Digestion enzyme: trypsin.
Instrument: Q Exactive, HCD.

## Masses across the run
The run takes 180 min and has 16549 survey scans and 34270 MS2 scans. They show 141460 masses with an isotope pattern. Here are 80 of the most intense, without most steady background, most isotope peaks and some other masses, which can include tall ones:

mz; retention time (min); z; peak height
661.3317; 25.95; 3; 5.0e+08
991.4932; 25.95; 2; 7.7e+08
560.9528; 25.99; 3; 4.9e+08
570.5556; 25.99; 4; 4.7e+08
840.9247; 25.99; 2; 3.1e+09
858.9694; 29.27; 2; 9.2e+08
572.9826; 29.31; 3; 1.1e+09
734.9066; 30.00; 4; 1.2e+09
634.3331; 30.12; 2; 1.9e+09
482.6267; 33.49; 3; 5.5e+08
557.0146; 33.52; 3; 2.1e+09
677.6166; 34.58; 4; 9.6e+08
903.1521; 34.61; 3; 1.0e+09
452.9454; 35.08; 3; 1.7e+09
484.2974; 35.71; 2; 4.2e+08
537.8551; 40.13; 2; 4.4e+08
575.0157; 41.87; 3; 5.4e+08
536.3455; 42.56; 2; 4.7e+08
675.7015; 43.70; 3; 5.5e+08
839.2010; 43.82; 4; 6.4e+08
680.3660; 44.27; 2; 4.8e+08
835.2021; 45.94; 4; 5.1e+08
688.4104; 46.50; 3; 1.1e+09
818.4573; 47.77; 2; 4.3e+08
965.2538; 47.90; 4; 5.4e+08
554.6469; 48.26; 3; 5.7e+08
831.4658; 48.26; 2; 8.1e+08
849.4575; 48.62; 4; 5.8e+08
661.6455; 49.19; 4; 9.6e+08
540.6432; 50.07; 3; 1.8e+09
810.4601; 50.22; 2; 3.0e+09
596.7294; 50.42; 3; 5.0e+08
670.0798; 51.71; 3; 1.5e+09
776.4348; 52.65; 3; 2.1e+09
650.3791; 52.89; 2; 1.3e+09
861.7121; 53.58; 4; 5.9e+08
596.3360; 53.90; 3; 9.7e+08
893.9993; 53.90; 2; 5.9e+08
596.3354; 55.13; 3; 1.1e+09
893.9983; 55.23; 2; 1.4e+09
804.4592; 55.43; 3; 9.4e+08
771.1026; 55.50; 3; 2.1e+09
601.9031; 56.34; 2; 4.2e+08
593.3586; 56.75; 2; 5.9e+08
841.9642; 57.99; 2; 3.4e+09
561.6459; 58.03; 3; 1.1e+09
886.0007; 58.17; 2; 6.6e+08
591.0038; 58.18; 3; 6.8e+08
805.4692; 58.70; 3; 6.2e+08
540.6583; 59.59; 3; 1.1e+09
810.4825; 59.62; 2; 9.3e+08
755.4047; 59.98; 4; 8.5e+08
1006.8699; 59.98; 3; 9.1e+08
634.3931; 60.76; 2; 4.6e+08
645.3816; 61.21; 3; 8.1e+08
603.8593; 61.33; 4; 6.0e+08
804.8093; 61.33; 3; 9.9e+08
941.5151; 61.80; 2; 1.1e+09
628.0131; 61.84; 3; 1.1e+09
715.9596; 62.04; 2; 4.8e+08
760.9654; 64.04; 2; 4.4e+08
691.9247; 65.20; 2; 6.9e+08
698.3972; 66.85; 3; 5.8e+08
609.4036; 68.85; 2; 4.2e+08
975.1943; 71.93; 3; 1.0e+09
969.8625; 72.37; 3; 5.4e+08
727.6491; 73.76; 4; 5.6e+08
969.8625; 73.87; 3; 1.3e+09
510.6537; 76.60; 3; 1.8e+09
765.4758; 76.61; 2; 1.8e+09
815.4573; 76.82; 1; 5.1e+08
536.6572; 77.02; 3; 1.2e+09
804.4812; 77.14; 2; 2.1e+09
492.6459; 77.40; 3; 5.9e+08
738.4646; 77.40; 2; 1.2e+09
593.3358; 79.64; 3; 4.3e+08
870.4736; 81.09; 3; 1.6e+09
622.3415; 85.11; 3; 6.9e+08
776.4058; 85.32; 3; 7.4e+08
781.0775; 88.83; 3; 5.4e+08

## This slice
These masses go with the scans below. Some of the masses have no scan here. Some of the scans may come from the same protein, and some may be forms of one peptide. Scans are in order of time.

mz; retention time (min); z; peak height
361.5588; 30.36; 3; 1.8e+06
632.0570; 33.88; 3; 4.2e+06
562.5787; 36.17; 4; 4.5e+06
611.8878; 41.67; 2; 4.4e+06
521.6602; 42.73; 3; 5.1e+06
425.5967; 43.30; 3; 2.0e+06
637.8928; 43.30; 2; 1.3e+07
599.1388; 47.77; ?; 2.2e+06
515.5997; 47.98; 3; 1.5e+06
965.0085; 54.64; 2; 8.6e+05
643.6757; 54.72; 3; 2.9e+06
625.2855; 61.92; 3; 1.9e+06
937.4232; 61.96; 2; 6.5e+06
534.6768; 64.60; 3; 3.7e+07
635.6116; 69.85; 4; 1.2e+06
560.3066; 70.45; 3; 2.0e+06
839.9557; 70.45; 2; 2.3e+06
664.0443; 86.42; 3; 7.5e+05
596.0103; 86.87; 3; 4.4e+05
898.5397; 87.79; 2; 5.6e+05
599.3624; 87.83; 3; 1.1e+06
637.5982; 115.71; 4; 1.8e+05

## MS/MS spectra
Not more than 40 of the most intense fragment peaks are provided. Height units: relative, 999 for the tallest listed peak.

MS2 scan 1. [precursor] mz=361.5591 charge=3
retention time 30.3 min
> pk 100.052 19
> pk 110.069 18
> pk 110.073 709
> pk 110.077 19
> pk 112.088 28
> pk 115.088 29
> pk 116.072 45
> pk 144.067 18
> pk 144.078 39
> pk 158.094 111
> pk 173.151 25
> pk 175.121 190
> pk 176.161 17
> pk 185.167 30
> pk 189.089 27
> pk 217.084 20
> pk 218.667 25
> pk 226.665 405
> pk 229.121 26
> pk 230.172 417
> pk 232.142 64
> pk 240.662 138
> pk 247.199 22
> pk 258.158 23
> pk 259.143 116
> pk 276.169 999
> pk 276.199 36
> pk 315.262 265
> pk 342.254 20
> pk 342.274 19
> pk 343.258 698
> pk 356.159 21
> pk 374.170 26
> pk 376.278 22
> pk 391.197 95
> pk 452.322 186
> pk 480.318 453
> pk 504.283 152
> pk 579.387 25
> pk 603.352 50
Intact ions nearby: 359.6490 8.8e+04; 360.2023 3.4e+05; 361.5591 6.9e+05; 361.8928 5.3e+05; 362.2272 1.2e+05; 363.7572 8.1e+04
Proposed peptides: {"(+229.16)-LHVLDTR": "99%"}
Labelled peaks:
110.073	Imm-H
112.088	Imm-R-NH3
158.094	y_1-NH3
175.121	y_1
189.089	int DT-CO
217.084	int DT
229.121	int LD
230.172	whole tag
240.662	b_2++
258.158	y_2-H2O
259.143	y_2-NH3
276.169	y_2
315.262	a_1
343.258	b_1
374.170	y_3-NH3
391.197	y_3
452.322	a_2
480.318	b_2
504.283	y_4
579.387	b_3
603.352	y_5

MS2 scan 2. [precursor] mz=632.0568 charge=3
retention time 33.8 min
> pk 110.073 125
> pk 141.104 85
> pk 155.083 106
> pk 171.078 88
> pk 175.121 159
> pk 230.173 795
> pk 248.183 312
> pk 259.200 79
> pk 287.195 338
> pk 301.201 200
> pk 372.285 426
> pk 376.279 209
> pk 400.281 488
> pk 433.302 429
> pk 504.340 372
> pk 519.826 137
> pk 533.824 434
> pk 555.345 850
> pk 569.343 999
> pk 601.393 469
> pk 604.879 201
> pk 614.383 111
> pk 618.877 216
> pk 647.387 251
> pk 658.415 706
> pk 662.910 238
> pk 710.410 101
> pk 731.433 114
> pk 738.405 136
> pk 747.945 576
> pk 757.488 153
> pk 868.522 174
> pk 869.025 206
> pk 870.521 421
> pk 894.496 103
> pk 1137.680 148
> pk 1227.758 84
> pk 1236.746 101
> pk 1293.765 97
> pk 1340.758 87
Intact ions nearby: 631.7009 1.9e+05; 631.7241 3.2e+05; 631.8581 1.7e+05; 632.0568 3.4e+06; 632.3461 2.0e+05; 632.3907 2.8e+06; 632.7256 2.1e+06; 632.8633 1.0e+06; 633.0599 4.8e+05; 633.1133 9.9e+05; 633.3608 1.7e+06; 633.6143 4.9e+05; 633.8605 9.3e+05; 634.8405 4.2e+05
Proposed peptides: {"(+229.16)-FPGPK(+229.16)GPPGPAGK(+229.16)": "35%"}
Labelled peaks:
230.173	whole tag
301.201	y_4++
376.279	y_1
433.302	y_2
504.340	y_3
601.393	y_4
618.877	b_8++
647.387	b_9++
658.415	y_5
731.433	b_11++

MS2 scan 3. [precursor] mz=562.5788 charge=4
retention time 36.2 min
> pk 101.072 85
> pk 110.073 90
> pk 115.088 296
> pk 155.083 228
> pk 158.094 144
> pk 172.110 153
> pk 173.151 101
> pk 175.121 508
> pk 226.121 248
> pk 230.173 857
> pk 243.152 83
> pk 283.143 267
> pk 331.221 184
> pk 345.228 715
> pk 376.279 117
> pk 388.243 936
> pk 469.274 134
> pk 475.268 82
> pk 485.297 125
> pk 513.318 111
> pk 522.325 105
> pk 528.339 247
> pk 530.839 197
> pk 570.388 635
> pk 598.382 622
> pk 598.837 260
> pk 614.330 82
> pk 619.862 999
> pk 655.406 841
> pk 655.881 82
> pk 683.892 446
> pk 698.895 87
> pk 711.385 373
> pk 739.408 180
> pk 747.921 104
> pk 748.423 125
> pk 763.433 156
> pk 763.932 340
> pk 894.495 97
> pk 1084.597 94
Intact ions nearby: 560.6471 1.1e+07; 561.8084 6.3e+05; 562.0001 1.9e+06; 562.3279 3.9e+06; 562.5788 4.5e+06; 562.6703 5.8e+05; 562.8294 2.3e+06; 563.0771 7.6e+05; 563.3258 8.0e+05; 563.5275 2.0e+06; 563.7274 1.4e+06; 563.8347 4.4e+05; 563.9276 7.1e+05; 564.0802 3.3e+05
Proposed peptides: {"(+229.16)-TGPVGPQGPSGK(+229.16)PGPEGLR selected as M+1": "75%"}
Labelled peaks:
101.072	Imm-Q
158.094	y_1-NH3
175.121	y_1
230.173	whole tag
283.143	int GPQ
331.221	b_1
345.228	y_3
388.243	b_2
485.297	b_3

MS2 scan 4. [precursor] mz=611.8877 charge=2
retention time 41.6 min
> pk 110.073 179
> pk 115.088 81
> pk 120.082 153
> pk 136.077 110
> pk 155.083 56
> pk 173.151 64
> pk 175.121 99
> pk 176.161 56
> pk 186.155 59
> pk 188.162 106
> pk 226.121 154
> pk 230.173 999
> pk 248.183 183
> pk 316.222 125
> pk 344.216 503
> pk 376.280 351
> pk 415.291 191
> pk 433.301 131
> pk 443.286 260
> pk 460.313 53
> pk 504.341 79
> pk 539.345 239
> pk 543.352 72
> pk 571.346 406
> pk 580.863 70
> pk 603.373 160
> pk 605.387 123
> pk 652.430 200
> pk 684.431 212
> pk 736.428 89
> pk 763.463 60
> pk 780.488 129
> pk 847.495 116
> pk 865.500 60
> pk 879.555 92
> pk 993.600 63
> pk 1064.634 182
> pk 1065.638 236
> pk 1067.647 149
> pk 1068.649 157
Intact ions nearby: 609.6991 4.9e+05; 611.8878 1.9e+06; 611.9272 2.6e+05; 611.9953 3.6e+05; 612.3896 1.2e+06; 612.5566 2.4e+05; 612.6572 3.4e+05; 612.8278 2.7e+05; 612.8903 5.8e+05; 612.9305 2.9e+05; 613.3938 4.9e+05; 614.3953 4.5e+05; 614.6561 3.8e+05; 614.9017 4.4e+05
Proposed peptides: no confident match

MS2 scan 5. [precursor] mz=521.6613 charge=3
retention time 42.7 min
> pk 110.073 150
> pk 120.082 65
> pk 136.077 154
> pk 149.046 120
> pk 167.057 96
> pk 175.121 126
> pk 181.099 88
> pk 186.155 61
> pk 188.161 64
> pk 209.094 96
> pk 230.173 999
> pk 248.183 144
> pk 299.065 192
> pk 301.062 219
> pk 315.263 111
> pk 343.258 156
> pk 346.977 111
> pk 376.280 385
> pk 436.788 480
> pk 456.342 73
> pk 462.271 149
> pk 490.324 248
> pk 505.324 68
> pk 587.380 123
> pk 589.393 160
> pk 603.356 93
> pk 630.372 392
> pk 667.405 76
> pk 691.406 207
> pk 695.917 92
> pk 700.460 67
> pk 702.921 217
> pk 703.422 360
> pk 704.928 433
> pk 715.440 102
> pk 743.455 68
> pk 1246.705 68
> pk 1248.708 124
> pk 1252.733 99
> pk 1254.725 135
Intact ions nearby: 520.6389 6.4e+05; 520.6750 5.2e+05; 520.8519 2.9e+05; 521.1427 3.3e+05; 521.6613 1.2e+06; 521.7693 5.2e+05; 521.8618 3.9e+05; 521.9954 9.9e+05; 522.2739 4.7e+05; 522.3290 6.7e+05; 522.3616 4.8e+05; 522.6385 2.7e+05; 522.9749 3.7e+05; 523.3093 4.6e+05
Proposed peptides: {"(+229.16)-GLK(+229.16)DWEK(+229.16)": "90%"}
Labelled peaks:
230.173	whole tag
376.280	y_1
436.788	b_4++
505.324	y_2
630.372	y_6-NH3++
691.406	y_3

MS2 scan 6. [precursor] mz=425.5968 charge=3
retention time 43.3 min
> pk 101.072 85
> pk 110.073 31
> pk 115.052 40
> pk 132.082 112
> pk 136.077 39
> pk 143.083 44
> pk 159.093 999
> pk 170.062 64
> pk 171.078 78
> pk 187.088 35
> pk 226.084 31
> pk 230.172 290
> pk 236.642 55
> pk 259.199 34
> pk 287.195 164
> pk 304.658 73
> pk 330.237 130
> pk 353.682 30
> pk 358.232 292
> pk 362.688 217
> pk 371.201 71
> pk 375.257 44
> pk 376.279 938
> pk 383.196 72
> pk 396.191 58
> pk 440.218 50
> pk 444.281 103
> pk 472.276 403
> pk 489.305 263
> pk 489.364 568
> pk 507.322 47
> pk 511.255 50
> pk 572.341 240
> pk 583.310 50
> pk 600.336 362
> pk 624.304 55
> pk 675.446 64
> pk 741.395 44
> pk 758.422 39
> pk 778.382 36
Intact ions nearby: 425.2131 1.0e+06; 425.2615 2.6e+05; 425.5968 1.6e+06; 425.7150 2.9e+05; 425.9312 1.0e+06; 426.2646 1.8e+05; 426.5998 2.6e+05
Proposed peptides: {"(+229.16)-GANQWIK(+229.16)": "99%"}
Labelled peaks:
101.072	Imm-Q
159.093	Imm-W
230.172	whole tag
259.199	a_1
287.195	b_1
330.237	a_2
358.232	b_2
376.279	y_1
444.281	a_3
472.276	b_3
489.364	y_2
572.341	a_4
583.310	b_4-NH3
600.336	b_4
675.446	y_3

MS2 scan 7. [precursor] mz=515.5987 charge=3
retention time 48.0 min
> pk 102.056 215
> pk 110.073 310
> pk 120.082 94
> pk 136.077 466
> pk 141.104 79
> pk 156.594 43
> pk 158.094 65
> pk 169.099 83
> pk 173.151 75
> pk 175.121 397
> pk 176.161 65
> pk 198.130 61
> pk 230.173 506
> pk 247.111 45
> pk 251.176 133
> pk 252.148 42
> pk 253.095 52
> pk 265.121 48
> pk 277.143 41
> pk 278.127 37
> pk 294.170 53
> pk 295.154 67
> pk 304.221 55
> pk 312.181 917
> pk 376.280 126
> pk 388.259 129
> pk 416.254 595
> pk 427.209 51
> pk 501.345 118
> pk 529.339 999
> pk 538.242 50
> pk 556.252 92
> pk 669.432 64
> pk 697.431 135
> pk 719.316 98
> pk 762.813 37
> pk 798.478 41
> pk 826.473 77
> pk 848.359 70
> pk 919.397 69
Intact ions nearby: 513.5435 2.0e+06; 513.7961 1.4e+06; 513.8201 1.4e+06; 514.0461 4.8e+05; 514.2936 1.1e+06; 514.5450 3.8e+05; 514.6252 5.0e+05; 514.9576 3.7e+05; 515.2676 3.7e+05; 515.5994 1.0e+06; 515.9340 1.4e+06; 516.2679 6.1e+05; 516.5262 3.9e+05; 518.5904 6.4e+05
Proposed peptides: {"(+229.16)-WLPAEYEDHR": "99%"}
Labelled peaks:
102.056	Imm-E
110.073	Imm-H
136.077	Imm-Y
141.104	int PA-CO
156.594	y_2++
158.094	y_1-NH3
169.099	int PA
175.121	y_1
230.173	whole tag
253.095	int DH
294.170	y_2-H2O
295.154	y_2-NH3
312.181	y_2
388.259	a_1
416.254	b_1
427.209	y_3
501.345	a_2
529.339	b_2
538.242	y_4-H2O
556.252	y_4
669.432	a_4
697.431	b_4
719.316	y_5
798.478	a_5
826.473	b_5
848.359	y_6
919.397	y_7

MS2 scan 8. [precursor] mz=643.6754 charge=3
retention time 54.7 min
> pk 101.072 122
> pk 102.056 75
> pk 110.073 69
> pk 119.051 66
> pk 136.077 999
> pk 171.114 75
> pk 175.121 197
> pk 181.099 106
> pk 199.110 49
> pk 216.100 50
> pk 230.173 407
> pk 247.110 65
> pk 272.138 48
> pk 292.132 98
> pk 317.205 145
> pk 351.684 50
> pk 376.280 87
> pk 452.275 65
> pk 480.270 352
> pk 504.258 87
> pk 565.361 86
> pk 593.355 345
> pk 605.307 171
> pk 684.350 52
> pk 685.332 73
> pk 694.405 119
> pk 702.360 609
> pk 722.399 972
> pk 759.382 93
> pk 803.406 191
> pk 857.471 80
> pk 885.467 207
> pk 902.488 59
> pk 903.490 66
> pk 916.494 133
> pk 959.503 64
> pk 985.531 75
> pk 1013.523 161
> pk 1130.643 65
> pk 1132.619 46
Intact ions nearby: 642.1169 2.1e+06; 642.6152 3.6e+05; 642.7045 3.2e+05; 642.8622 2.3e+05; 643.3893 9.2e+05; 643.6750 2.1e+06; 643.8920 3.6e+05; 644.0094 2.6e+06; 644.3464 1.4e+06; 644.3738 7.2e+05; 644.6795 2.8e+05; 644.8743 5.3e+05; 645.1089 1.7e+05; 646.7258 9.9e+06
Proposed peptides: {"(+229.16)-SYIEYQLTPTNTNR": "99%"}
Labelled peaks:
101.072	Imm-Q
102.056	Imm-E
136.077	Imm-Y
171.114	int TP-CO
175.121	y_1
181.099	int TP-H2O
199.110	int TP
216.100	int TN
230.173	whole tag
272.138	y_2-NH3
292.132	int YQ
317.205	b_1
351.684	y_6++
452.275	a_2
480.270	b_2
504.258	y_4
565.361	a_3
593.355	b_3
605.307	y_5
684.350	y_6-H2O
685.332	y_6-NH3
694.405	a_4
702.360	y_6
722.399	b_4
803.406	y_7
857.471	a_5
885.467	b_5
916.494	y_8
985.531	a_6
1013.523	b_6

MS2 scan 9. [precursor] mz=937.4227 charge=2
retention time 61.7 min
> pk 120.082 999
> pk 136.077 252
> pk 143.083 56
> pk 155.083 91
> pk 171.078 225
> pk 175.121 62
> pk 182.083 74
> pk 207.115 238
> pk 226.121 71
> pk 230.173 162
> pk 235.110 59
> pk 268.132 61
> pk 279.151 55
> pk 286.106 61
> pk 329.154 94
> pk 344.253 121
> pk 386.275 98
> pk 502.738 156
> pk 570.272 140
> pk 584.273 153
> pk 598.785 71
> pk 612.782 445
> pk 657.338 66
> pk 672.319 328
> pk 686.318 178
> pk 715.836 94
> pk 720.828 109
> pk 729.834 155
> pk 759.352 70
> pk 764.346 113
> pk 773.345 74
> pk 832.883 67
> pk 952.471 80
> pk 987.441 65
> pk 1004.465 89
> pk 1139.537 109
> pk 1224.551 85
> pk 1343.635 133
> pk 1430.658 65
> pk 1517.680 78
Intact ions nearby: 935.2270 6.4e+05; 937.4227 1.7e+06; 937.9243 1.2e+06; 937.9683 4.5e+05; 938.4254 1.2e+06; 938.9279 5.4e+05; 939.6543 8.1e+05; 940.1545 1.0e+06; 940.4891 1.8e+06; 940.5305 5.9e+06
Proposed peptides: {"(+229.16)-RPSC(+57.02)C(+57.02)GGYGFSSFY": "99%"}
Labelled peaks:
120.082	Imm-F
136.077	Imm-Y
182.083	y_1
207.115	int FS-CO
230.173	whole tag
235.110	int FS
329.154	y_2
386.275	b_1
502.738	b_7++
584.273	b_8++
612.782	b_9++
686.318	b_10++
720.828	b_11-H2O++
729.834	b_11++
764.346	b_12-H2O++
773.345	b_12++
987.441	b_7-NH3
1004.465	b_7
1224.551	b_9

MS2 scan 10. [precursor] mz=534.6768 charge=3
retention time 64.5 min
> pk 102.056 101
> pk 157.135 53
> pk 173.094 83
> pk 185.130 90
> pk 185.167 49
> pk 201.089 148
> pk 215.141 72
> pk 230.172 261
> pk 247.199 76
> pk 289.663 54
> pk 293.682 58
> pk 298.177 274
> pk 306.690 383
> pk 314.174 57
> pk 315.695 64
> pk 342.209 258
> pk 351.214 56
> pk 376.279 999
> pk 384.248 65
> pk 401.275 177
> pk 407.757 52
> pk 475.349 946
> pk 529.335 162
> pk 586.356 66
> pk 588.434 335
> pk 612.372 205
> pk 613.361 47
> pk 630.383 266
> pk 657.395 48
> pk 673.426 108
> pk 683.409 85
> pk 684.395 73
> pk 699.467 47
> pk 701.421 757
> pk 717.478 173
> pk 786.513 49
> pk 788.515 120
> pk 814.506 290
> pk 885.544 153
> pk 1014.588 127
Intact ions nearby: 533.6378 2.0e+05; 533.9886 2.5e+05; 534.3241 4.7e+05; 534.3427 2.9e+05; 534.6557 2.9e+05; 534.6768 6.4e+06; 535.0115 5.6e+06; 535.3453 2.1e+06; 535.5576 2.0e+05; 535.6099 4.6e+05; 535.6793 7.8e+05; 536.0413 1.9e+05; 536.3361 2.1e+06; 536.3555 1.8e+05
Proposed peptides: {"(+229.16)-ISRDLAELVK(+229.16)": "70%"}
Labelled peaks:
102.056	Imm-E
157.135	int LA-CO
173.094	int AE-CO
185.130	int LA
201.089	int AE
230.172	whole tag
314.174	int LAE
342.209	b_4-H2O++
351.214	b_4++
376.279	y_1
407.757	b_5++
475.349	y_2
588.434	y_3
630.383	y_9++
673.426	a_4
683.409	b_4-H2O
684.395	b_4-NH3
699.467	y_4-H2O
701.421	b_4
717.478	y_4
786.513	a_5
788.515	y_5
814.506	b_5
885.544	b_6
1014.588	b_7

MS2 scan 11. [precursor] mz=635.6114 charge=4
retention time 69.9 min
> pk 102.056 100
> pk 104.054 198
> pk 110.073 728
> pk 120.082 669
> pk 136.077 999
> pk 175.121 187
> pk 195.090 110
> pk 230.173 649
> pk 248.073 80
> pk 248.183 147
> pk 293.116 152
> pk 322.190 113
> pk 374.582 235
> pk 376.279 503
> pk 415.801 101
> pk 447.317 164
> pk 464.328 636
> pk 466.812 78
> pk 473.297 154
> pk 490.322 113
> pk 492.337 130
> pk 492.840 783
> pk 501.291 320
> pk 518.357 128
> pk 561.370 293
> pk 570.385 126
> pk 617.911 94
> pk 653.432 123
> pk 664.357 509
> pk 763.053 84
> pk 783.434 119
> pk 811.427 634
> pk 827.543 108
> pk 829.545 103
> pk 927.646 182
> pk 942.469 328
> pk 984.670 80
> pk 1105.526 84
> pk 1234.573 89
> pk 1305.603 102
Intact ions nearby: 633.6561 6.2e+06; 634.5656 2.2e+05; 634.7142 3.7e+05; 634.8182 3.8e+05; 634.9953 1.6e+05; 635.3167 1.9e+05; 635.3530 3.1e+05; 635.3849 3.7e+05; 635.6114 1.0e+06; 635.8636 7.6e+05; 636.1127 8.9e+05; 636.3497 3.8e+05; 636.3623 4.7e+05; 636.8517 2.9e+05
Proposed peptides: {"(+229.16)-DGVYFMYEALHGPPK(+229.16)K(+229.16)": "99%"}
Labelled peaks:
102.056	Imm-E
104.054	Imm-M
110.073	Imm-H
120.082	Imm-F
136.077	Imm-Y
195.090	int HG
230.173	whole tag
293.116	int YE
322.190	int ALH
374.582	y_6+++
376.279	y_1
415.801	y_3++
464.328	y_4++
473.297	a_3
492.840	y_5++
501.291	b_3
561.370	y_6++
617.911	y_7++
653.432	y_8++
664.357	b_4
783.434	a_5
811.427	b_5
927.646	y_4
942.469	b_6
984.670	y_5
1105.526	b_7
1234.573	b_8

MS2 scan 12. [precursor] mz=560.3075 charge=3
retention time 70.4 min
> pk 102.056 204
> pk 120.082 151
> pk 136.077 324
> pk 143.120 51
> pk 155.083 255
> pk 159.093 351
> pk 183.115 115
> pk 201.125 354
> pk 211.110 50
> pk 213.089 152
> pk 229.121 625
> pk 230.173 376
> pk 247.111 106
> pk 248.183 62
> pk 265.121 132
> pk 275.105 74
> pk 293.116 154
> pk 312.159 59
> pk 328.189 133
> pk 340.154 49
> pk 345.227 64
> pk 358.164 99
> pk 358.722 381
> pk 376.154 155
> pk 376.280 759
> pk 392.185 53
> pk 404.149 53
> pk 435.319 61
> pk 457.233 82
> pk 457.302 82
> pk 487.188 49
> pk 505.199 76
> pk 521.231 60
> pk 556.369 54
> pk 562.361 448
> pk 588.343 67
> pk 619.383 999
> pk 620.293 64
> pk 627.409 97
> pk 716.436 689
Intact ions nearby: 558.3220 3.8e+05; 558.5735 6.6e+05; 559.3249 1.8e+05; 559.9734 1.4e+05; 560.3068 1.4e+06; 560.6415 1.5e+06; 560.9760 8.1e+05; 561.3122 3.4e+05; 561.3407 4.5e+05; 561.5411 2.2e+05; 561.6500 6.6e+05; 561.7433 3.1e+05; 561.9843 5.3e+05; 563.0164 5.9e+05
Proposed peptides: {"VEVEYETLPGWK(+229.16)": "99%"}
Labelled peaks:
102.056	Imm-E
136.077	Imm-Y
155.083	int PG
159.093	Imm-W
201.125	a_2
211.110	b_2-H2O
229.121	b_2
230.173	whole tag
265.121	int EY-CO
275.105	int EY-H2O
293.116	int EY
328.189	b_3
340.154	int EVE-H2O
358.164	int EVE
358.722	y_4++
376.280	y_1
392.185	int VEY
457.233	b_4
521.231	int EVEY
562.361	y_2
619.383	y_3
620.293	b_5
716.436	y_4

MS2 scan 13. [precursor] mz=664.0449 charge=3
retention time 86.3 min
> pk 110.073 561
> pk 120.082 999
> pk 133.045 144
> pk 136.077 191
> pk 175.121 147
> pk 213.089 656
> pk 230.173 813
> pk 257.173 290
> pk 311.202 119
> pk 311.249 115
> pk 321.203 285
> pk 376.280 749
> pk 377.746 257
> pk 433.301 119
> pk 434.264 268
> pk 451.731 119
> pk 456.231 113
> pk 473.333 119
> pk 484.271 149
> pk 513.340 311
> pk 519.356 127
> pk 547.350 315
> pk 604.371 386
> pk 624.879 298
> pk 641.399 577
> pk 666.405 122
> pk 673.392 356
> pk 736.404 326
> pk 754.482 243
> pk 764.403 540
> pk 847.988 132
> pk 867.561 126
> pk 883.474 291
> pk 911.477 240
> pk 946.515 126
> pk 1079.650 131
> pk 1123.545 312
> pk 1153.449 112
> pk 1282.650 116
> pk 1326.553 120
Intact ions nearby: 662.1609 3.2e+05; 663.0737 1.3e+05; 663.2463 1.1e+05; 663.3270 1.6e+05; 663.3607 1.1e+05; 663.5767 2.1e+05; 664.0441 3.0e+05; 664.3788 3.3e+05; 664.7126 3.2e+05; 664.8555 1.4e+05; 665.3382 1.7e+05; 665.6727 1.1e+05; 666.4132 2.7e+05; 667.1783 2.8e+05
Proposed peptides: {"(+229.16)-GFLGC(+57.02)FPDIIGAHK(+229.16)": "99%"}
Labelled peaks:
110.073	Imm-H
120.082	Imm-F
133.045	Imm-C(cam)
213.089	int PD
230.173	whole tag
257.173	y_2++
321.203	y_4++
376.280	y_1
377.746	y_5++
434.264	b_2
513.340	y_2
519.356	a_3
547.350	b_3
604.371	b_4
641.399	y_4
736.404	a_5
754.482	y_5
764.403	b_5
883.474	a_6
911.477	b_6
1079.650	y_8
1123.545	b_8

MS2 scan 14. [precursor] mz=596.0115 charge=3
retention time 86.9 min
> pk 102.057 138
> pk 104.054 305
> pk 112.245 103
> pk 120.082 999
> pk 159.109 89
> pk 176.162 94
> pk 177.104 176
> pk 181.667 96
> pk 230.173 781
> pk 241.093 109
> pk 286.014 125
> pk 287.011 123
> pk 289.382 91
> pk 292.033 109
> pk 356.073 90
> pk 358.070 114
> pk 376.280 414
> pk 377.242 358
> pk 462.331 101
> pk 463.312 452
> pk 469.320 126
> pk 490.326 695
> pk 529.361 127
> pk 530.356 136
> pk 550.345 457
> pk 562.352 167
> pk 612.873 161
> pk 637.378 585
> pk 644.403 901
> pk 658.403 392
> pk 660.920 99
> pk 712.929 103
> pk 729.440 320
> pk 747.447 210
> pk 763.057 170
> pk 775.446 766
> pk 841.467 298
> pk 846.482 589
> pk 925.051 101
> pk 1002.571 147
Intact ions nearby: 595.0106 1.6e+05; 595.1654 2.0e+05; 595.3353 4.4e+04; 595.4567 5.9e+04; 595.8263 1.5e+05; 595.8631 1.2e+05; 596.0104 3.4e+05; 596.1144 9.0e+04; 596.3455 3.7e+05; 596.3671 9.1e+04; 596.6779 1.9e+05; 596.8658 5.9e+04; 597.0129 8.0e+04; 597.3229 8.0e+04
Proposed peptides: {"(+229.16)-FLPGMAVGFSSSK(+229.16)": "99%"}
Labelled peaks:
104.054	Imm-M
120.082	Imm-F
230.173	whole tag
376.280	y_1
377.242	b_1
462.331	a_2
463.312	y_2
490.326	b_2
550.345	y_3
637.378	y_4
644.403	b_4
747.447	a_5
775.446	b_5
841.467	y_6
846.482	b_6
1002.571	b_8

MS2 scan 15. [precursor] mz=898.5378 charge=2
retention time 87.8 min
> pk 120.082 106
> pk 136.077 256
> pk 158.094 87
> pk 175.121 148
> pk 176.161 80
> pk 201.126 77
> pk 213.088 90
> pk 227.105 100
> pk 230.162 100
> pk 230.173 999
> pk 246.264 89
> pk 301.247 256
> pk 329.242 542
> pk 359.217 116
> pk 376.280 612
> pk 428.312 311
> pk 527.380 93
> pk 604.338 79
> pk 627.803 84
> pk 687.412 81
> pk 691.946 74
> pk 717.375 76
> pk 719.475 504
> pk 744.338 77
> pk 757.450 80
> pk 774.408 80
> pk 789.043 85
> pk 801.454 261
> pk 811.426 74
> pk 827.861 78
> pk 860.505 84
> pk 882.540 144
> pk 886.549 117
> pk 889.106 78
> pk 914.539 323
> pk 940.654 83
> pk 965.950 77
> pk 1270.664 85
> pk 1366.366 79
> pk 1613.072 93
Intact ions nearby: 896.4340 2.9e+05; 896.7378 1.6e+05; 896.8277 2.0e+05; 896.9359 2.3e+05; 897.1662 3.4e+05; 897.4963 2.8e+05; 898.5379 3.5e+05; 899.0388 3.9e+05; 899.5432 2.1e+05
Proposed peptides: {"(+229.16)-VVVC(+57.02)NLYPFVK(+229.16)": "99%"}
Labelled peaks:
120.082	Imm-F
136.077	Imm-Y
230.173	whole tag
301.247	a_1
329.242	b_1
376.280	y_1
428.312	b_2
527.380	b_3
687.412	b_4
719.475	y_4
801.454	b_5
882.540	y_5
886.549	a_6
914.539	b_6

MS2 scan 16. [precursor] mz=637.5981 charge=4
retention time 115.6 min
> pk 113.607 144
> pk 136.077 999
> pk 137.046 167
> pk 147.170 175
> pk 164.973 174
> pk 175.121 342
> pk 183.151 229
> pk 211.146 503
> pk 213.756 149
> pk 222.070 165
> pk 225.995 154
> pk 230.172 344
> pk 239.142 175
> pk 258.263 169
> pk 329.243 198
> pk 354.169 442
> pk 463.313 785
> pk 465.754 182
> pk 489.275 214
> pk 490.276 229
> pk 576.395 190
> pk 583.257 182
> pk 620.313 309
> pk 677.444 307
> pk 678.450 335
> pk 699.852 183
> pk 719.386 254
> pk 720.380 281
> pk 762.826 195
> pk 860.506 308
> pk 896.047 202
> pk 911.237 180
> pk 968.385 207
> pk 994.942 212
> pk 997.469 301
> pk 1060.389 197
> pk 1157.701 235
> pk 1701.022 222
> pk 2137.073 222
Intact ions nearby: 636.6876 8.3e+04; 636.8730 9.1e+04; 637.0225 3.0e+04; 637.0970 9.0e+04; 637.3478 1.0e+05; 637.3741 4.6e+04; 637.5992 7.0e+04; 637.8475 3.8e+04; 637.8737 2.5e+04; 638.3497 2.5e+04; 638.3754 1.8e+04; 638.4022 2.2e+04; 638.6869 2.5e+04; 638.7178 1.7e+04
Proposed peptides: {"(+229.16)-VC(+57.02)MVYDLYPTLTPLAVAYAR selected as M+2": "90%"}
Labelled peaks:
136.077	Imm-Y
175.121	y_1
230.172	whole tag
329.243	b_1
489.275	b_2
620.313	b_3
719.386	b_4
860.506	y_8
997.469	b_6

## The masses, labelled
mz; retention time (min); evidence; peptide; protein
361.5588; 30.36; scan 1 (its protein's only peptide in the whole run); (+229.16)-LHVLDTR; Clec11a (rests on one peptide)
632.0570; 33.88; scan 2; (+229.16)-FPGPK(+229.16)GPPGPAGK(+229.16) (only a guess); Col11a1 (or a close relative), if the peptide is right
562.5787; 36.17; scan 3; (+229.16)-TGPVGPQGPSGK(+229.16)PGPEGLR selected as M+1 (uncertain); Col11a1, if the peptide is right
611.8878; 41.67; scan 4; unknown; -
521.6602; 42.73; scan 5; (+229.16)-GLK(+229.16)DWEK(+229.16); Adss1
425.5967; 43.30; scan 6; (+229.16)-GANQWIK(+229.16); Pdha1
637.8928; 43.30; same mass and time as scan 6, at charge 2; (+229.16)-GANQWIK(+229.16); Pdha1
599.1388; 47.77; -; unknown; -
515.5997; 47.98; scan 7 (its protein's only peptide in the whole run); (+229.16)-WLPAEYEDHR; Epx (rests on one peptide)
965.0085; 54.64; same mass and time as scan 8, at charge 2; (+229.16)-SYIEYQLTPTNTNR; Snx9
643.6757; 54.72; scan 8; (+229.16)-SYIEYQLTPTNTNR; Snx9
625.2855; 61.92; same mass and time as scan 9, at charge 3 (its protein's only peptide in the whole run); (+229.16)-RPSC(+57.02)C(+57.02)GGYGFSSFY; Krtap16-3 (or a close relative) (rests on one peptide)
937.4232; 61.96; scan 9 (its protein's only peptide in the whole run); (+229.16)-RPSC(+57.02)C(+57.02)GGYGFSSFY; Krtap16-3 (or a close relative) (rests on one peptide)
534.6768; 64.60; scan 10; (+229.16)-ISRDLAELVK(+229.16) (uncertain); -
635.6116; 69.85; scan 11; (+229.16)-DGVYFMYEALHGPPK(+229.16)K(+229.16); Adss1
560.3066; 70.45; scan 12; VEVEYETLPGWK(+229.16); Adss1
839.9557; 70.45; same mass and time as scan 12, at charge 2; VEVEYETLPGWK(+229.16); Adss1
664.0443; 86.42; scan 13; (+229.16)-GFLGC(+57.02)FPDIIGAHK(+229.16); Snx9
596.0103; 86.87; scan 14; (+229.16)-FLPGMAVGFSSSK(+229.16); Srm
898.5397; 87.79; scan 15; (+229.16)-VVVC(+57.02)NLYPFVK(+229.16); Atic
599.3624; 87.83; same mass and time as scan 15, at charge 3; (+229.16)-VVVC(+57.02)NLYPFVK(+229.16); Atic
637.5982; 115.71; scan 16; (+229.16)-VC(+57.02)MVYDLYPTLTPLAVAYAR selected as M+2; Atic

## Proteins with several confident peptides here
- Scans 5, 11 and 12: 3 peptides of Adenylosuccinate synthetase isozyme 1 (Adss1, P28650, Mus musculus). These scans cover residues 120-126, 234-249 and 399-410 of its 457 residues.
- Scans 8 and 13: 2 peptides of Sorting nexin-9 (Snx9, Q91VH2, Mus musculus). These scans cover residues 268-281 and 498-511 of its 595 residues.
- Scans 15 and 16: 2 peptides of Bifunctional purine biosynthesis protein ATIC (Atic, Q9CWJ9, Mus musculus). These scans cover residues 98-108 and 286-305 of its 592 residues.